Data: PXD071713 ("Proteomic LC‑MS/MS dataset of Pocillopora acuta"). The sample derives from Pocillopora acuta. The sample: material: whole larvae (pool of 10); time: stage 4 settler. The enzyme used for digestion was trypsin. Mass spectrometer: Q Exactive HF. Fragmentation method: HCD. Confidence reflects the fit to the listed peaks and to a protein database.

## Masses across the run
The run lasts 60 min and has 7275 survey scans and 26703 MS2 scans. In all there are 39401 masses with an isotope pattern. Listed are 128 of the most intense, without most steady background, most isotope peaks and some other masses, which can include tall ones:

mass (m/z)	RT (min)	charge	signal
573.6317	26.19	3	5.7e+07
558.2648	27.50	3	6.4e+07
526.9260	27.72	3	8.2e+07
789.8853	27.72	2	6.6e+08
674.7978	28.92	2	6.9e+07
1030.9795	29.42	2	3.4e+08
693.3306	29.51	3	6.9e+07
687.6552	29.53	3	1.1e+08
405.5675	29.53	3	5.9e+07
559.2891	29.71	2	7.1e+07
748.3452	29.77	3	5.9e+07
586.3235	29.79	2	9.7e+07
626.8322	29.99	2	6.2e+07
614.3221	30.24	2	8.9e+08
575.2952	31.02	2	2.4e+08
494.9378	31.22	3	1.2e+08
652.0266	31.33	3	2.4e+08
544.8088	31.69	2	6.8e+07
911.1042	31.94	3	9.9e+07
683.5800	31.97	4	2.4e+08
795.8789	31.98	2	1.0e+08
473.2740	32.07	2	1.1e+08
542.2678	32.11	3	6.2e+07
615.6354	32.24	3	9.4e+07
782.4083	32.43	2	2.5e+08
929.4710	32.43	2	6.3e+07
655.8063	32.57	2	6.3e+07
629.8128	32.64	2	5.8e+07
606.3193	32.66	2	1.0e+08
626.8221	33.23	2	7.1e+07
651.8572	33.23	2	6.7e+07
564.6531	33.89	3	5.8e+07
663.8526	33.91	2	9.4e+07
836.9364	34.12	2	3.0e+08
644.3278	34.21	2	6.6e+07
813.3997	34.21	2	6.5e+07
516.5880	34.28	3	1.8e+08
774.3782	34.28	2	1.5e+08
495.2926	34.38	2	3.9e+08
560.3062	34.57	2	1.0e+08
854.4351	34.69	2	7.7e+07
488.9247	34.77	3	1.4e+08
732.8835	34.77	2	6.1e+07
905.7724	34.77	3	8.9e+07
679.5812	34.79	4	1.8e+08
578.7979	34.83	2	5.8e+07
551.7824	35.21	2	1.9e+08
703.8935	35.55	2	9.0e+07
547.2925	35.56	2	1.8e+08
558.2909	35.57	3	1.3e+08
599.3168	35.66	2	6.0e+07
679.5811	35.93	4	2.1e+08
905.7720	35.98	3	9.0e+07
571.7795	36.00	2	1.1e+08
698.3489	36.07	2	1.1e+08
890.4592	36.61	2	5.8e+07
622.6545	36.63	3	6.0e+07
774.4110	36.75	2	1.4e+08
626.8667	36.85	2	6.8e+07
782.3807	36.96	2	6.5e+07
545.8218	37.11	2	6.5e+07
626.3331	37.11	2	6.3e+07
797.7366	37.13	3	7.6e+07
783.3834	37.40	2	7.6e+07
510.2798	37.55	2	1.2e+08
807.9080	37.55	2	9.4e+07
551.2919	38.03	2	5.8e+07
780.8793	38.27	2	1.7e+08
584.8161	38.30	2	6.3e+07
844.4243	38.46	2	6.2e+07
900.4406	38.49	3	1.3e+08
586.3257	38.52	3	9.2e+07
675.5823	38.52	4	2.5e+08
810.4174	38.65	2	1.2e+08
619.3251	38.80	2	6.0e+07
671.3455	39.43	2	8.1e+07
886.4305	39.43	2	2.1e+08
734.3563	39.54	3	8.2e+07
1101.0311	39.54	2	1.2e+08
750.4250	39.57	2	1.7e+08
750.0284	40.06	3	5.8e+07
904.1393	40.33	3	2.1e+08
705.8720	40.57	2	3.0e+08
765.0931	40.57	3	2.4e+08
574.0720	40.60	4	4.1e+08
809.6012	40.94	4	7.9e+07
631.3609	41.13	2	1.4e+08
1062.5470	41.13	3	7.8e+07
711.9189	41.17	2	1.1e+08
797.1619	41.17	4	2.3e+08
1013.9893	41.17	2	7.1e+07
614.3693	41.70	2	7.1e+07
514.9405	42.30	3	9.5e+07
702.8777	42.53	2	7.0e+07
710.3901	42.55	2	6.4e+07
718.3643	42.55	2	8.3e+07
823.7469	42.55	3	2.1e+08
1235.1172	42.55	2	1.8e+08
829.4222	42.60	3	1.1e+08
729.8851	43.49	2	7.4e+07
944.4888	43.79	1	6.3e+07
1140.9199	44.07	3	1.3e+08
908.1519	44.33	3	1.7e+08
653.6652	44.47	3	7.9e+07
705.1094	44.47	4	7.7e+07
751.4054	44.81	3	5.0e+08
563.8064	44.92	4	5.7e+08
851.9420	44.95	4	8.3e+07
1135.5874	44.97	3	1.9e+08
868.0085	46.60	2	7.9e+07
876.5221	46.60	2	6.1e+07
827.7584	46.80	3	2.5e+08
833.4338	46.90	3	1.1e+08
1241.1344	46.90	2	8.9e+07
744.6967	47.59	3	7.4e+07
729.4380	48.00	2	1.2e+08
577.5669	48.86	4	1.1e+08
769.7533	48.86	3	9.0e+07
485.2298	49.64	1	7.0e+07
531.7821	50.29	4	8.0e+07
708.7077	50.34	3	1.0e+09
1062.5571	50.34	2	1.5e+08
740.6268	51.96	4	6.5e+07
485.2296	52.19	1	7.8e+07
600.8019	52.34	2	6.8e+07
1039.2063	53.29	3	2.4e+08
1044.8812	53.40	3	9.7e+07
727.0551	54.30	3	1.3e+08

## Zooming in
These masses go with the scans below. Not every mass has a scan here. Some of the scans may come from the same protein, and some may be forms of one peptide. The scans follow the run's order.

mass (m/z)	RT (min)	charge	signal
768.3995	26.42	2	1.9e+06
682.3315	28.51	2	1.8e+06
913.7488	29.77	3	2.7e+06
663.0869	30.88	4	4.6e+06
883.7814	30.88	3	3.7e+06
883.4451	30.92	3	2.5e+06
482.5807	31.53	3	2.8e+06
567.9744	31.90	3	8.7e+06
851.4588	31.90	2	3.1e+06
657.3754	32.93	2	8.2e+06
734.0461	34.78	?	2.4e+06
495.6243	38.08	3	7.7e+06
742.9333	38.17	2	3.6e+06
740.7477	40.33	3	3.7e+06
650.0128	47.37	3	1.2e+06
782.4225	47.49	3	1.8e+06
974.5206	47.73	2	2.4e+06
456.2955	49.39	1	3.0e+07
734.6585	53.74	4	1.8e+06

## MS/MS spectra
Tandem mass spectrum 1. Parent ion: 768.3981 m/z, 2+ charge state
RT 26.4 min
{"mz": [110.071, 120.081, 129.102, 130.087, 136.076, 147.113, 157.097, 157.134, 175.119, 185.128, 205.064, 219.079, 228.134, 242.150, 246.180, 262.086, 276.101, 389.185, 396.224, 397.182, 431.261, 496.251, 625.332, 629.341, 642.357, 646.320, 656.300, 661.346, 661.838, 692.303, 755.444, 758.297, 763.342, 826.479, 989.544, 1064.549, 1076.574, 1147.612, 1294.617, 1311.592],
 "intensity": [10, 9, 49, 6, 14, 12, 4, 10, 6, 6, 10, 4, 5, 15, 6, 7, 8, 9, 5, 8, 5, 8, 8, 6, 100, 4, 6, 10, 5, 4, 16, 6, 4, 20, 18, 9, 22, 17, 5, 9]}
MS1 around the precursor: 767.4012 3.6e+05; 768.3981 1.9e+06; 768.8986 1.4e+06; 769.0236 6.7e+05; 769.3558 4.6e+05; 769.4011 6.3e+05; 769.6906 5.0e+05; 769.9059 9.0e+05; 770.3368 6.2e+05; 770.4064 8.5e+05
Suggested sequence: ALGM(+15.99)ASYAIPNGQVK (confidence 99%)
Matched peaks: 147.113 (y1); 246.180 (y2); 431.261 (y4); 642.357 (y6); 755.444 (y7); 826.479 (y8); 989.544 (y9); 1076.574 (y10); 1147.612 (y11); 185.128 (b2); 242.150 (b3); 389.185 (b4); 129.102 (y1-H2O); 130.087 (y1-NH3); 625.332 (y6-NH3); 396.224 (b5-CH4SO); 646.320 (b7-CH4SO); 692.303 (b7-H2O); 763.342 (b8-H2O); 157.134 (a2); 205.064 (int. GM(+15.99)); 219.079 (int. M(+15.99)A); 228.134 (int. QV); 276.101 (int. GM(+15.99)A); 397.182 (int. PNGQ); 496.251 (int. PNGQV); 136.076 (imm Y)

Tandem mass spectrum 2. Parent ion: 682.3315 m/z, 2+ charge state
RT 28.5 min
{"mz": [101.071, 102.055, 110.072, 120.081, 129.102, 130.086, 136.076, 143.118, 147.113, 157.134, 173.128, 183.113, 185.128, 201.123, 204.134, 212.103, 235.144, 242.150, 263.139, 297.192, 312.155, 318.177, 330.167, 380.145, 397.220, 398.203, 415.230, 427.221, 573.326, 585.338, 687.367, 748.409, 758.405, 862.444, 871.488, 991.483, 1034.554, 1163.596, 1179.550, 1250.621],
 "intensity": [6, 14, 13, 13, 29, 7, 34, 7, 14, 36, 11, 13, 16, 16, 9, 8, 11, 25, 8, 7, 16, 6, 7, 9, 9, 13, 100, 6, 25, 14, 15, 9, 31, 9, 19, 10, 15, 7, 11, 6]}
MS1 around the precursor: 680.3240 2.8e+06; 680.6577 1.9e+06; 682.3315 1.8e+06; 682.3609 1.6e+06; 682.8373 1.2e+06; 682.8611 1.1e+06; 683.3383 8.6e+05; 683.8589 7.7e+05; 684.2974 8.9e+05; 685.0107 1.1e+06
Suggested sequence: ALGMENYGIPNGK (confidence 90%)
Matched peaks: 147.113 (y1); 204.134 (y2); 318.177 (y3); 415.230 (y4); 585.338 (y6); 862.444 (y8); 991.483 (y9); 1179.550 (y11); 185.128 (b2); 242.150 (b3); 129.102 (y1-H2O); 130.086 (y1-NH3); 397.220 (y4-H2O); 398.203 (y4-NH3); 157.134 (a2); 212.103 (int. PN); 102.055 (imm E); 136.076 (imm Y)
Another precursor seems to contribute: LSEYLANPTLDK (2+, m/z 682.36): 201.123 (b2); 330.167 (b3); 573.326 (y5); 687.367 (y6); 758.405 (y7); 871.488 (y8); 1034.554 (y9); 1163.596 (y10); 1250.621 (y11)

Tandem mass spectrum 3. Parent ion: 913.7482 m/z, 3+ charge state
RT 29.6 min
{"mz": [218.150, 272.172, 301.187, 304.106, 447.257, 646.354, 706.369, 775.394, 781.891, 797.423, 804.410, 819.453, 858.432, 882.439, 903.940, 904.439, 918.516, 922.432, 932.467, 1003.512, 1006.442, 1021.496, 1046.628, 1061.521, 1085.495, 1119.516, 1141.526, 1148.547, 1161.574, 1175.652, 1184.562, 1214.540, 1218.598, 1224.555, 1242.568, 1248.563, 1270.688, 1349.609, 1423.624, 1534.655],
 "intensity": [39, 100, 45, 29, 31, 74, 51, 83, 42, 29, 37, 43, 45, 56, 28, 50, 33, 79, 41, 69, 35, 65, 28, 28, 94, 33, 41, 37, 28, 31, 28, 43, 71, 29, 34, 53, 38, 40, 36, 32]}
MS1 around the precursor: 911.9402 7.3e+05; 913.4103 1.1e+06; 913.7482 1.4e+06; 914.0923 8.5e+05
Suggested sequence: YKLQYSDDGATFSYYM(+15.99)EAGQSVAK via the M+1 peak (confidence 60%)
Matched peaks: 218.150 (y2); 1349.609 (y12); 1141.526 (b10); 1242.568 (b11); 1224.555 (b11-H2O)

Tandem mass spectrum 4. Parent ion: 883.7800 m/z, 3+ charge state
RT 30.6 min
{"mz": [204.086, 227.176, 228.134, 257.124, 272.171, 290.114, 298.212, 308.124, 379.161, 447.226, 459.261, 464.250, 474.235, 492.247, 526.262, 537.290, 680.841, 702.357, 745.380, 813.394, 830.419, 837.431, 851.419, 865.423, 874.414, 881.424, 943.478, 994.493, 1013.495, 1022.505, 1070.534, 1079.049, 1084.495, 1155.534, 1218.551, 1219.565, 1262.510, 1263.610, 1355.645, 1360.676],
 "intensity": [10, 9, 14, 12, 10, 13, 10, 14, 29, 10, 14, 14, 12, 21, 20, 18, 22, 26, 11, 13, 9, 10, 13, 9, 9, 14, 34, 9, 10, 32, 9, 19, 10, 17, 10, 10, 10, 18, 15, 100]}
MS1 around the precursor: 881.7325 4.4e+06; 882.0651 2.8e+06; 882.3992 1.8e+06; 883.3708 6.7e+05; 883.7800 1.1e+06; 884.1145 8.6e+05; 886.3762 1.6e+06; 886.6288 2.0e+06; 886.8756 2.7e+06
Suggested sequence: GSYALIGTPDANKPPWVTQDQHPR via the M+1 peak (confidence 90%)
Matched peaks: 272.171 (y2); 537.290 (y4); 881.424 (y7); 1360.676 (y11); 680.841 (y11 2+); 837.431 (y14 2+); 943.478 (y16 2+); 1022.505 (y18 2+); 1079.049 (y19 2+); 308.124 (b3); 379.161 (b4); 492.247 (b5); 1013.495 (y18-H2O 2+); 1070.534 (y19-NH3 2+); 290.114 (b3-H2O); 474.235 (b5-H2O); 745.380 (b8-H2O); 464.250 (a5); 227.176 (int. LI); 298.212 (int. ALI); 526.262 (int. PDANK)

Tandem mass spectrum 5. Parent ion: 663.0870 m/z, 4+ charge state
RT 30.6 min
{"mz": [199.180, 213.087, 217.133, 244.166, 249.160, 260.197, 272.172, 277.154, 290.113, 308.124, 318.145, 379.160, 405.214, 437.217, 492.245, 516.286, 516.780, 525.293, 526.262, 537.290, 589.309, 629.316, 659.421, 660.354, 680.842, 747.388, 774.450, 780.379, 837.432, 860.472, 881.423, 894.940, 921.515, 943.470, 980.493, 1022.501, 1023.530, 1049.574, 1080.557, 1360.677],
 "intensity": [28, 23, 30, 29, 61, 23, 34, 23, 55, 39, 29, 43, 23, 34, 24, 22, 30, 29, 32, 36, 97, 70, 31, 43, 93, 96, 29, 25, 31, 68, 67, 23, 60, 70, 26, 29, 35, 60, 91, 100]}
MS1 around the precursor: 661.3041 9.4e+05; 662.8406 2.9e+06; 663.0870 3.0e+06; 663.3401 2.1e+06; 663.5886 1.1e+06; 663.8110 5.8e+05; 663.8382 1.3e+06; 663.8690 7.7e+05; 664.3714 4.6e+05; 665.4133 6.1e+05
Suggested sequence: GSYALIGTPDANKPPWVTQDQHPR via the M+1 peak (confidence 99%)
Matched peaks: 272.172 (y2); 537.290 (y4); 780.379 (y6); 881.423 (y7); 980.493 (y8); 1360.677 (y11); 680.842 (y11 2+); 837.432 (y14 2+); 894.940 (y15 2+); 943.470 (y16 2+); 629.316 (y16 3+); 1022.501 (y18 2+); 308.124 (b3); 379.160 (b4); 492.245 (b5); 318.145 (y5-NH3 2+); 290.113 (b3-H2O); 213.087 (int. PD); 526.262 (int. PDANK)

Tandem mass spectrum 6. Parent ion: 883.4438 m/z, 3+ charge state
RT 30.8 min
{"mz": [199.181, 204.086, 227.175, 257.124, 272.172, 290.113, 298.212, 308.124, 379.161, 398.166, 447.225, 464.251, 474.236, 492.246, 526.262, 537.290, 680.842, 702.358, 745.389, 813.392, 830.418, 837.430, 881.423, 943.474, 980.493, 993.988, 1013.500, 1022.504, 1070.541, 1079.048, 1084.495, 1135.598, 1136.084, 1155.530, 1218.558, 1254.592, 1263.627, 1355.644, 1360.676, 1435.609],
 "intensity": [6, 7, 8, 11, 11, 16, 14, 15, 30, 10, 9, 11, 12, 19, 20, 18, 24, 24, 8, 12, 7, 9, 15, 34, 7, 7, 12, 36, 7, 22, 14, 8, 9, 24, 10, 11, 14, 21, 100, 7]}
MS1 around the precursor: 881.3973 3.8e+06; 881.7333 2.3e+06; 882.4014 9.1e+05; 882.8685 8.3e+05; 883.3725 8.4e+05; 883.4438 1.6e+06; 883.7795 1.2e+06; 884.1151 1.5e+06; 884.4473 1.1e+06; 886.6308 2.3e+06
Suggested sequence: GSYALIGTPDANKPPWVTQDQHPR (confidence 99%)
Matched peaks: 272.172 (y2); 537.290 (y4); 881.423 (y7); 980.493 (y8); 1263.627 (y10); 1360.676 (y11); 680.842 (y11 2+); 837.430 (y14 2+); 943.474 (y16 2+); 993.988 (y17 2+); 1022.504 (y18 2+); 1079.048 (y19 2+); 1135.598 (y20 2+); 308.124 (b3); 379.161 (b4); 492.246 (b5); 1013.500 (y18-H2O 2+); 1070.541 (y19-NH3 2+); 290.113 (b3-H2O); 474.236 (b5-H2O); 745.389 (b8-H2O); 464.251 (a5); 199.181 (int. LI-CO); 227.175 (int. LI); 298.212 (int. ALI); 398.166 (int. PDAN); 526.262 (int. PDANK)

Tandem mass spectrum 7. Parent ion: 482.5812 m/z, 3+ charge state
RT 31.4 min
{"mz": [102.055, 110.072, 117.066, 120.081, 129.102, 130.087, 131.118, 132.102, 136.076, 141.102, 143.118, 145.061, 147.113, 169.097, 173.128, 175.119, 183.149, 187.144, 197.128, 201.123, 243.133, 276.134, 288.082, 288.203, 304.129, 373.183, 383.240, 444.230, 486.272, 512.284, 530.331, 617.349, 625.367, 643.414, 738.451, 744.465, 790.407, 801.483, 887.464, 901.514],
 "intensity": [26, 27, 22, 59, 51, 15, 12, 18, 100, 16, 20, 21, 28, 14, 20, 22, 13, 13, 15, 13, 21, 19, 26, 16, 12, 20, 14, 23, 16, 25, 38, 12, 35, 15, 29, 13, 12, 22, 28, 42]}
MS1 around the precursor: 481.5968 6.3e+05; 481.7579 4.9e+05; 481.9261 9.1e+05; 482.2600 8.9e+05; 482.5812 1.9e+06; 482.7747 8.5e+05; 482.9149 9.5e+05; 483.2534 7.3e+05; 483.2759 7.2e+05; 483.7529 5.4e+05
Suggested sequence: GSDDGIYLIEHVK (confidence 99%)
Matched peaks: 147.113 (y1); 383.240 (y3); 512.284 (y4); 625.367 (y5); 738.451 (y6); 901.514 (y7); 145.061 (b2); 129.102 (y1-H2O); 130.087 (y1-NH3); 117.066 (a2); 288.082 (int. DDG); 102.055 (imm E); 110.072 (imm H); 136.076 (imm Y)

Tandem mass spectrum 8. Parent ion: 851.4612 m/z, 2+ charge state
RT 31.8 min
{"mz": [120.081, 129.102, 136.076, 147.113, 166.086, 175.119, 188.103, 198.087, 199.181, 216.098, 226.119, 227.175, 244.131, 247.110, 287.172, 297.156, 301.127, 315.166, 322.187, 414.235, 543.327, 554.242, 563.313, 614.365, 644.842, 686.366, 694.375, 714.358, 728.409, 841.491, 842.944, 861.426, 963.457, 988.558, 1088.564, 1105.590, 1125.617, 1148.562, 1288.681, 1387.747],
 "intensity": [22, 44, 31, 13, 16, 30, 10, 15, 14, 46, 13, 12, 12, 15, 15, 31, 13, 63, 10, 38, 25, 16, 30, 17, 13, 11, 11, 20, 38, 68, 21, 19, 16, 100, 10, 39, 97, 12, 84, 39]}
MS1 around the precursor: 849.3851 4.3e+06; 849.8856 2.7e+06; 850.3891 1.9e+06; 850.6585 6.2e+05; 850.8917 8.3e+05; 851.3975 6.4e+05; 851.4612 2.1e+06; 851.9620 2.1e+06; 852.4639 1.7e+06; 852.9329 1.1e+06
Suggested sequence: NTVVYHFLNAPVTAR (confidence 99%)
Matched peaks: 175.119 (y1); 543.327 (y5); 614.365 (y6); 728.409 (y7); 841.491 (y8); 988.558 (y9); 1125.617 (y10); 563.313 (y10 2+); 1288.681 (y11); 644.842 (y11 2+); 1387.747 (y12); 694.375 (y12 2+); 216.098 (b2); 315.166 (b3); 414.235 (b4); 714.358 (b6); 861.426 (b7); 1088.564 (b9); 198.087 (b2-H2O); 297.156 (b3-H2O); 188.103 (a2); 287.172 (a3); 686.366 (a6); 842.944 (p-NH3 2+); 120.081 (imm F); 136.076 (imm Y)

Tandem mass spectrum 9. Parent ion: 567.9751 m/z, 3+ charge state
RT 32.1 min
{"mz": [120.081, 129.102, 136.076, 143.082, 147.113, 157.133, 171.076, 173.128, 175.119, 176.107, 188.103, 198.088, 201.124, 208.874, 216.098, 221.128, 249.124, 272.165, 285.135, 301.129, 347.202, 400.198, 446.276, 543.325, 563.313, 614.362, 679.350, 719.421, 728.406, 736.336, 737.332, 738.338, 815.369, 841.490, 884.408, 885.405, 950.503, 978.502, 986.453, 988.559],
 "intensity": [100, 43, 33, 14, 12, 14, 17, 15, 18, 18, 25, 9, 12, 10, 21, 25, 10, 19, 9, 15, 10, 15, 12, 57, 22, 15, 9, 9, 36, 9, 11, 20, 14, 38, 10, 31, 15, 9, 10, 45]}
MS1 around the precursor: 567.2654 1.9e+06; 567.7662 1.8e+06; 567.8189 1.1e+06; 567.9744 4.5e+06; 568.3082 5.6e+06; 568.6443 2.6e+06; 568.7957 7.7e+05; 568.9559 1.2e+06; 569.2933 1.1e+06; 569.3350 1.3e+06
The same neutral mass as scan 8, at another charge and at about the same time. Shared peaks include that scan's b2, y1, y5, y6, y7, y8, y9 and y10 2+.
Suggested sequence: NTVVYHFLNAPVTAR (confidence 99%)
Matched peaks: 175.119 (y1); 347.202 (y3); 446.276 (y4); 543.325 (y5); 272.165 (y5 2+); 614.362 (y6); 728.406 (y7); 841.490 (y8); 988.559 (y9); 563.313 (y10 2+); 216.098 (b2); 198.088 (b2-H2O); 188.103 (a2); 173.128 (int. TV-CO); 201.124 (int. TV); 285.135 (int. HF); 301.129 (int. YH); 400.198 (int. VYH); 120.081 (imm F); 136.076 (imm Y)

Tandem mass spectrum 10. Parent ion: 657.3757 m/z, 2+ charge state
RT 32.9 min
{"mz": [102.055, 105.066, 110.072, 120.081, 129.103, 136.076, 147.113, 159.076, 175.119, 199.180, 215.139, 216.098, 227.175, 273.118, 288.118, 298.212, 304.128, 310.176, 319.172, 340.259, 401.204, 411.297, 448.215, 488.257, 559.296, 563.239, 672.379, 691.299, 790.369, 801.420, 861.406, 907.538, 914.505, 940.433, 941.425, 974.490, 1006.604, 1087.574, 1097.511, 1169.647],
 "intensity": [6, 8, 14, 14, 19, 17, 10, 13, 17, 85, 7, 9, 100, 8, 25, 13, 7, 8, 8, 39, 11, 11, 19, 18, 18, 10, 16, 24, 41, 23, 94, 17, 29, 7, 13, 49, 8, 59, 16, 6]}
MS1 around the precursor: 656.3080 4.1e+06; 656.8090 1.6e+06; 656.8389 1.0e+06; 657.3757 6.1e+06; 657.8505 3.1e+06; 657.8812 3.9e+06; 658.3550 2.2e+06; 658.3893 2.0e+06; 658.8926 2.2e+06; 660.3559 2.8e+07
Suggested sequence: IILIAVQDEGSR (confidence 99%)
Matched peaks: 175.119 (y1); 319.172 (y3); 448.215 (y4); 563.239 (y5); 691.299 (y6); 790.369 (y7); 861.406 (y8); 974.490 (y9); 1087.574 (y10); 227.175 (b2); 340.259 (b3); 199.180 (a2); 298.212 (int. LIA); 411.297 (int. ILIA); 102.055 (imm E)

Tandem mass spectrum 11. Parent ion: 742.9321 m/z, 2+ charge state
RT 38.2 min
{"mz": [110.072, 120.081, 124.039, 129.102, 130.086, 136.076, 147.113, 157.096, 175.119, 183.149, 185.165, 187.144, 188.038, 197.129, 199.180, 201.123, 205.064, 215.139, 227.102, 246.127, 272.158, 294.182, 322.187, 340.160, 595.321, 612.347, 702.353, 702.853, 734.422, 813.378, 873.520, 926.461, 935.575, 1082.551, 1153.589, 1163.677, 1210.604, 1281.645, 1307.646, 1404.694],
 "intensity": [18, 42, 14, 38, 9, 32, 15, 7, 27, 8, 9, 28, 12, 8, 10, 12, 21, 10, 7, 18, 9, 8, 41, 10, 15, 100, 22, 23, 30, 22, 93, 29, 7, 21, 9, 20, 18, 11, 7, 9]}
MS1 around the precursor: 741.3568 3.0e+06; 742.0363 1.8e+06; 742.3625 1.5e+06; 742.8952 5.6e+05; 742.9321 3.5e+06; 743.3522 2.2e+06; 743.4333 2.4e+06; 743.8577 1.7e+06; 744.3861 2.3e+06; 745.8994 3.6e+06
Suggested sequence: RVGAIDPILVEFR (confidence 90%)
Matched peaks: 175.119 (y1); 322.187 (y2); 873.520 (y7); 612.347 (b6); 935.575 (b9); 1163.677 (b11); 595.321 (b6-NH3); 734.422 (p-NH3 2+); 129.102 (int. VG-CO); 157.096 (int. VG); 120.081 (imm F)

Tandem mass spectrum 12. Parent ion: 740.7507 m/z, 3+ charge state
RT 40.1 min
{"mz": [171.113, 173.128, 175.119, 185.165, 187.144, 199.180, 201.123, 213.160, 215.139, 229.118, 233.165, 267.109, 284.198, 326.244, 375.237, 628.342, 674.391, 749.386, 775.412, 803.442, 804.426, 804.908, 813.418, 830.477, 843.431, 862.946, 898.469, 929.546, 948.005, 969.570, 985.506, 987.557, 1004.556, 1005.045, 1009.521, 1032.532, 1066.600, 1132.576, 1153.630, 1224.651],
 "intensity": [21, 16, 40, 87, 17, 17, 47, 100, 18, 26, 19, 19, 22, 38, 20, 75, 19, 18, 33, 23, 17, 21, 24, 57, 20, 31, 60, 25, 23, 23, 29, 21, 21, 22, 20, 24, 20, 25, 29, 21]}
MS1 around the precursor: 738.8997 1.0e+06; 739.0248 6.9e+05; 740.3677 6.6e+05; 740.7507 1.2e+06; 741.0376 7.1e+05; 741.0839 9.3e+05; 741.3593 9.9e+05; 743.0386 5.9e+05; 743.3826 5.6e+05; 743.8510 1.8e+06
Suggested sequence: IVLVAVQDSAASHVGVALDSLR (confidence 99%)
Matched peaks: 175.119 (y1); 375.237 (y3); 674.391 (y6); 830.477 (y8); 929.546 (y9); 1066.600 (y10); 1153.630 (y11); 1224.651 (y12); 749.386 (y15 2+); 813.418 (y16 2+); 862.946 (y17 2+); 898.469 (y18 2+); 948.005 (y19 2+); 1004.556 (y20 2+); 213.160 (b2); 326.244 (b3); 804.426 (y16-H2O 2+); 804.908 (y16-NH3 2+); 185.165 (a2); 171.113 (int. VA); 173.128 (int. SL-CO); 201.123 (int. SL); 229.118 (int. LD); 284.198 (int. LVA)

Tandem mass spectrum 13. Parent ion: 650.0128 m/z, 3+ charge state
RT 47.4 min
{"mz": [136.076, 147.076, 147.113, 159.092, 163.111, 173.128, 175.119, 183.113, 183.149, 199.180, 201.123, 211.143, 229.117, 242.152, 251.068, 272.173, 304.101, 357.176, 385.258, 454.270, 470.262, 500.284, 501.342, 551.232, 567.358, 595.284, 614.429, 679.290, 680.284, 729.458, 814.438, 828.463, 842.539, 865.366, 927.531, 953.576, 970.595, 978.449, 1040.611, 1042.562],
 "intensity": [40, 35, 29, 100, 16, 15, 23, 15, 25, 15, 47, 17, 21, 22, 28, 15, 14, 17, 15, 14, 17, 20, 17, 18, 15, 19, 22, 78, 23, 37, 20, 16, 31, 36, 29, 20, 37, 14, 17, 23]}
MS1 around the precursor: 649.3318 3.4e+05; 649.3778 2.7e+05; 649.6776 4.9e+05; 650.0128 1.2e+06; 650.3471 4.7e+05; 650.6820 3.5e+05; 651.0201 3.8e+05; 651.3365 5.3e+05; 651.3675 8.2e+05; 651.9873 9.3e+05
Suggested sequence: HNNANQWLQIDLGALLK (confidence 90%)
Matched peaks: 147.113 (y1); 501.342 (y5); 614.429 (y6); 729.458 (y7); 842.539 (y8); 970.595 (y9); 551.232 (b5); 679.290 (b6); 865.366 (b7); 978.449 (b8); 953.576 (y9-NH3); 201.123 (int. ID-CO); 229.117 (int. ID); 242.152 (int. LQ); 357.176 (int. QID); 470.262 (int. LQID); 159.092 (imm W)

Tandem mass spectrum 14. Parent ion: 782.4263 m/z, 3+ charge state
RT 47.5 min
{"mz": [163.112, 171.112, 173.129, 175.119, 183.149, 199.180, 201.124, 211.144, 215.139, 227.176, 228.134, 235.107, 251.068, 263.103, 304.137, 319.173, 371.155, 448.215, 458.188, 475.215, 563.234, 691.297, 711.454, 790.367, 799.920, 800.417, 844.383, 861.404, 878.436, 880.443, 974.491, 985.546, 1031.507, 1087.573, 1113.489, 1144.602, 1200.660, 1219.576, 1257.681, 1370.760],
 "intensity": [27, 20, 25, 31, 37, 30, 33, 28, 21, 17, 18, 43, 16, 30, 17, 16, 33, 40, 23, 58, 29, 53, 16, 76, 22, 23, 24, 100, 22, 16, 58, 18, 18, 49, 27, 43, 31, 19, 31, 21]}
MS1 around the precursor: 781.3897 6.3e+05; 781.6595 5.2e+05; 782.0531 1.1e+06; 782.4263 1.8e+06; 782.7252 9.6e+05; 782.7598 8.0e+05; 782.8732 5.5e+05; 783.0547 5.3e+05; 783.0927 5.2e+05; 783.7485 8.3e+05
Suggested sequence: DFLNGIAGDKIILIAVQDEGSR via the M+1 peak (confidence 99%)
Matched peaks: 175.119 (y1); 319.173 (y3); 448.215 (y4); 563.234 (y5); 691.297 (y6); 790.367 (y7); 861.404 (y8); 974.491 (y9); 1087.573 (y10); 1200.660 (y11); 263.103 (b2); 1031.507 (b10); 1144.602 (b11); 1257.681 (b12); 1370.760 (b13); 844.383 (y8-NH3); 235.107 (a2); 171.112 (int. GI); 199.180 (int. II-CO); 227.176 (int. II); 228.134 (int. LN)

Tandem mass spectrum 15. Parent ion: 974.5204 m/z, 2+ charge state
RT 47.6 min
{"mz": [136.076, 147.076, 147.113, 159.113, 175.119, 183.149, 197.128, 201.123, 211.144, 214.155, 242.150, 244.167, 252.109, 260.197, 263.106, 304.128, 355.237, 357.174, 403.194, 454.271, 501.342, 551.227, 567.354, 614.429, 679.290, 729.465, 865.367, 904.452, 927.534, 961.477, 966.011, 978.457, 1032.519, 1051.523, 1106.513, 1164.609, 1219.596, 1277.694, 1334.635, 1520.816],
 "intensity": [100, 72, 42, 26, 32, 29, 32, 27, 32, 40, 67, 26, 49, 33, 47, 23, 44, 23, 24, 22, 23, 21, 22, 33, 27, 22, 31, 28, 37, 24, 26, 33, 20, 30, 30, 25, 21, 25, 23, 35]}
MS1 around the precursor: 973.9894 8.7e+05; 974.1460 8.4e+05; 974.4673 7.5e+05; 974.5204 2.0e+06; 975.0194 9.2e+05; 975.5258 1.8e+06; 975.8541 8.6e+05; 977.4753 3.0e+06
The same neutral mass as scan 13, in a different charge state and at about the same time. Shared peaks include that scan's b5, b6, b7, b8, y1, y5 and y6.
Suggested sequence: HNNANQWLQIDLGALLK (confidence 99%)
Matched peaks: 147.113 (y1); 260.197 (y2); 501.342 (y5); 614.429 (y6); 252.109 (b2); 551.227 (b5); 679.290 (b6); 865.367 (b7); 978.457 (b8); 1106.513 (b9); 1219.596 (b10); 1334.635 (b11); 966.011 (p-NH3 2+); 242.150 (int. LGA); 355.237 (int. LQI)

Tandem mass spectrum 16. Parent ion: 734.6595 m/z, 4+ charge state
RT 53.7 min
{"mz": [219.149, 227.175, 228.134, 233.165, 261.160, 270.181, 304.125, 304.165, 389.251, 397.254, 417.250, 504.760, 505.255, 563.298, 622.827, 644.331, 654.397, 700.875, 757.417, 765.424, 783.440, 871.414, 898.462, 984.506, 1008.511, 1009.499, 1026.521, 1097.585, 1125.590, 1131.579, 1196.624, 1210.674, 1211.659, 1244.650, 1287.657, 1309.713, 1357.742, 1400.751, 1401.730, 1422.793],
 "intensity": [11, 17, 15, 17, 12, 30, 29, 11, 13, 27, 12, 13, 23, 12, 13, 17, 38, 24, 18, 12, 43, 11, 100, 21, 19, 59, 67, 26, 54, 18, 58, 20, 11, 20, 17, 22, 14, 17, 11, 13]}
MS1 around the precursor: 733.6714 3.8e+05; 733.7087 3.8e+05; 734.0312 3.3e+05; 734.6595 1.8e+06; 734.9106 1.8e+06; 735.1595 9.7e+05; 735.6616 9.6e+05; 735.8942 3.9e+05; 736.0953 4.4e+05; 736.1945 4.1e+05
Suggested sequence: LGVFLDAQEADKIILIAVQDEGSIHLK (confidence 99%)
Matched peaks: 397.254 (y3); 654.397 (y6); 783.440 (y7); 898.462 (y8); 1026.521 (y9); 1125.590 (y10); 563.298 (y10 2+); 1196.624 (y11); 1309.713 (y12); 1422.793 (y13); 270.181 (b3); 417.250 (b4); 1287.657 (b12); 644.331 (b12 2+); 1400.751 (b13); 700.875 (b13 2+); 757.417 (b14 2+); 765.424 (y7-H2O); 1008.511 (y9-H2O); 1009.499 (y9-NH3); 504.760 (y9-H2O 2+); 505.255 (y9-NH3 2+); 227.175 (int. II); 228.134 (int. VQ); 233.165 (int. FL-CO); 261.160 (int. FL); 304.165 (int. GVF)

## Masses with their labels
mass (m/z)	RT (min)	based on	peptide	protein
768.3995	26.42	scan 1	ALGM(+15.99)ASYAIPNGQVK	Uncharacterized protein (A0A3M6V513)
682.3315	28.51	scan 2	ALGMENYGIPNGK	Uncharacterized protein (A0A3M6V513)
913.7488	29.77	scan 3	YKLQYSDDGATFSYYM(+15.99)EAGQSVAK via the M+1 peak (uncertain)	Uncharacterized protein (A0A3M6V513), if the peptide is right
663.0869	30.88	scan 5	GSYALIGTPDANKPPWVTQDQHPR via the M+1 peak	Uncharacterized protein (A0A3M6V513)
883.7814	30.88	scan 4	GSYALIGTPDANKPPWVTQDQHPR via the M+1 peak	Uncharacterized protein (A0A3M6V513)
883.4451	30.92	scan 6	GSYALIGTPDANKPPWVTQDQHPR	Uncharacterized protein (A0A3M6V513)
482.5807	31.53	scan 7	GSDDGIYLIEHVK	a variant or close relative of Uncharacterized protein (A0A3M6V513)
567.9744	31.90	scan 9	NTVVYHFLNAPVTAR	Uncharacterized protein (A0A3M6V513)
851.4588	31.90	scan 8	NTVVYHFLNAPVTAR	Uncharacterized protein (A0A3M6V513)
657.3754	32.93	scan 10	IILIAVQDEGSR	Uncharacterized protein (A0A3M6V513)
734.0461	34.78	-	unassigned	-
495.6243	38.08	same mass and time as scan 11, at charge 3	RVGAIDPILVEFR	a variant or close relative of Uncharacterized protein (A0A3M6V513)
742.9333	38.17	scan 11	RVGAIDPILVEFR	a variant or close relative of Uncharacterized protein (A0A3M6V513)
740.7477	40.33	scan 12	IVLVAVQDSAASHVGVALDSLR	Uncharacterized protein (A0A3M6V513)
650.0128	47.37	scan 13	HNNANQWLQIDLGALLK	Uncharacterized protein (A0A3M6V513)
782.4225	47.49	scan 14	DFLNGIAGDKIILIAVQDEGSR via the M+1 peak	Uncharacterized protein (A0A3M6V513)
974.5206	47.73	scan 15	HNNANQWLQIDLGALLK	Uncharacterized protein (A0A3M6V513)
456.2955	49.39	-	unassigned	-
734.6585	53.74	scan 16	LGVFLDAQEADKIILIAVQDEGSIHLK	Uncharacterized protein (A0A3M6V513)

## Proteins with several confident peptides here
- Scans 1, 2, 4, 5, 6, 7, 8, 9, 10, 11, 12, 13, 14, 15 and 16: 11 peptides of Uncharacterized protein (pdam_00017406, A0A3M6V513, Pocillopora damicornis) or of its close relatives. Scan 3 may belong here too.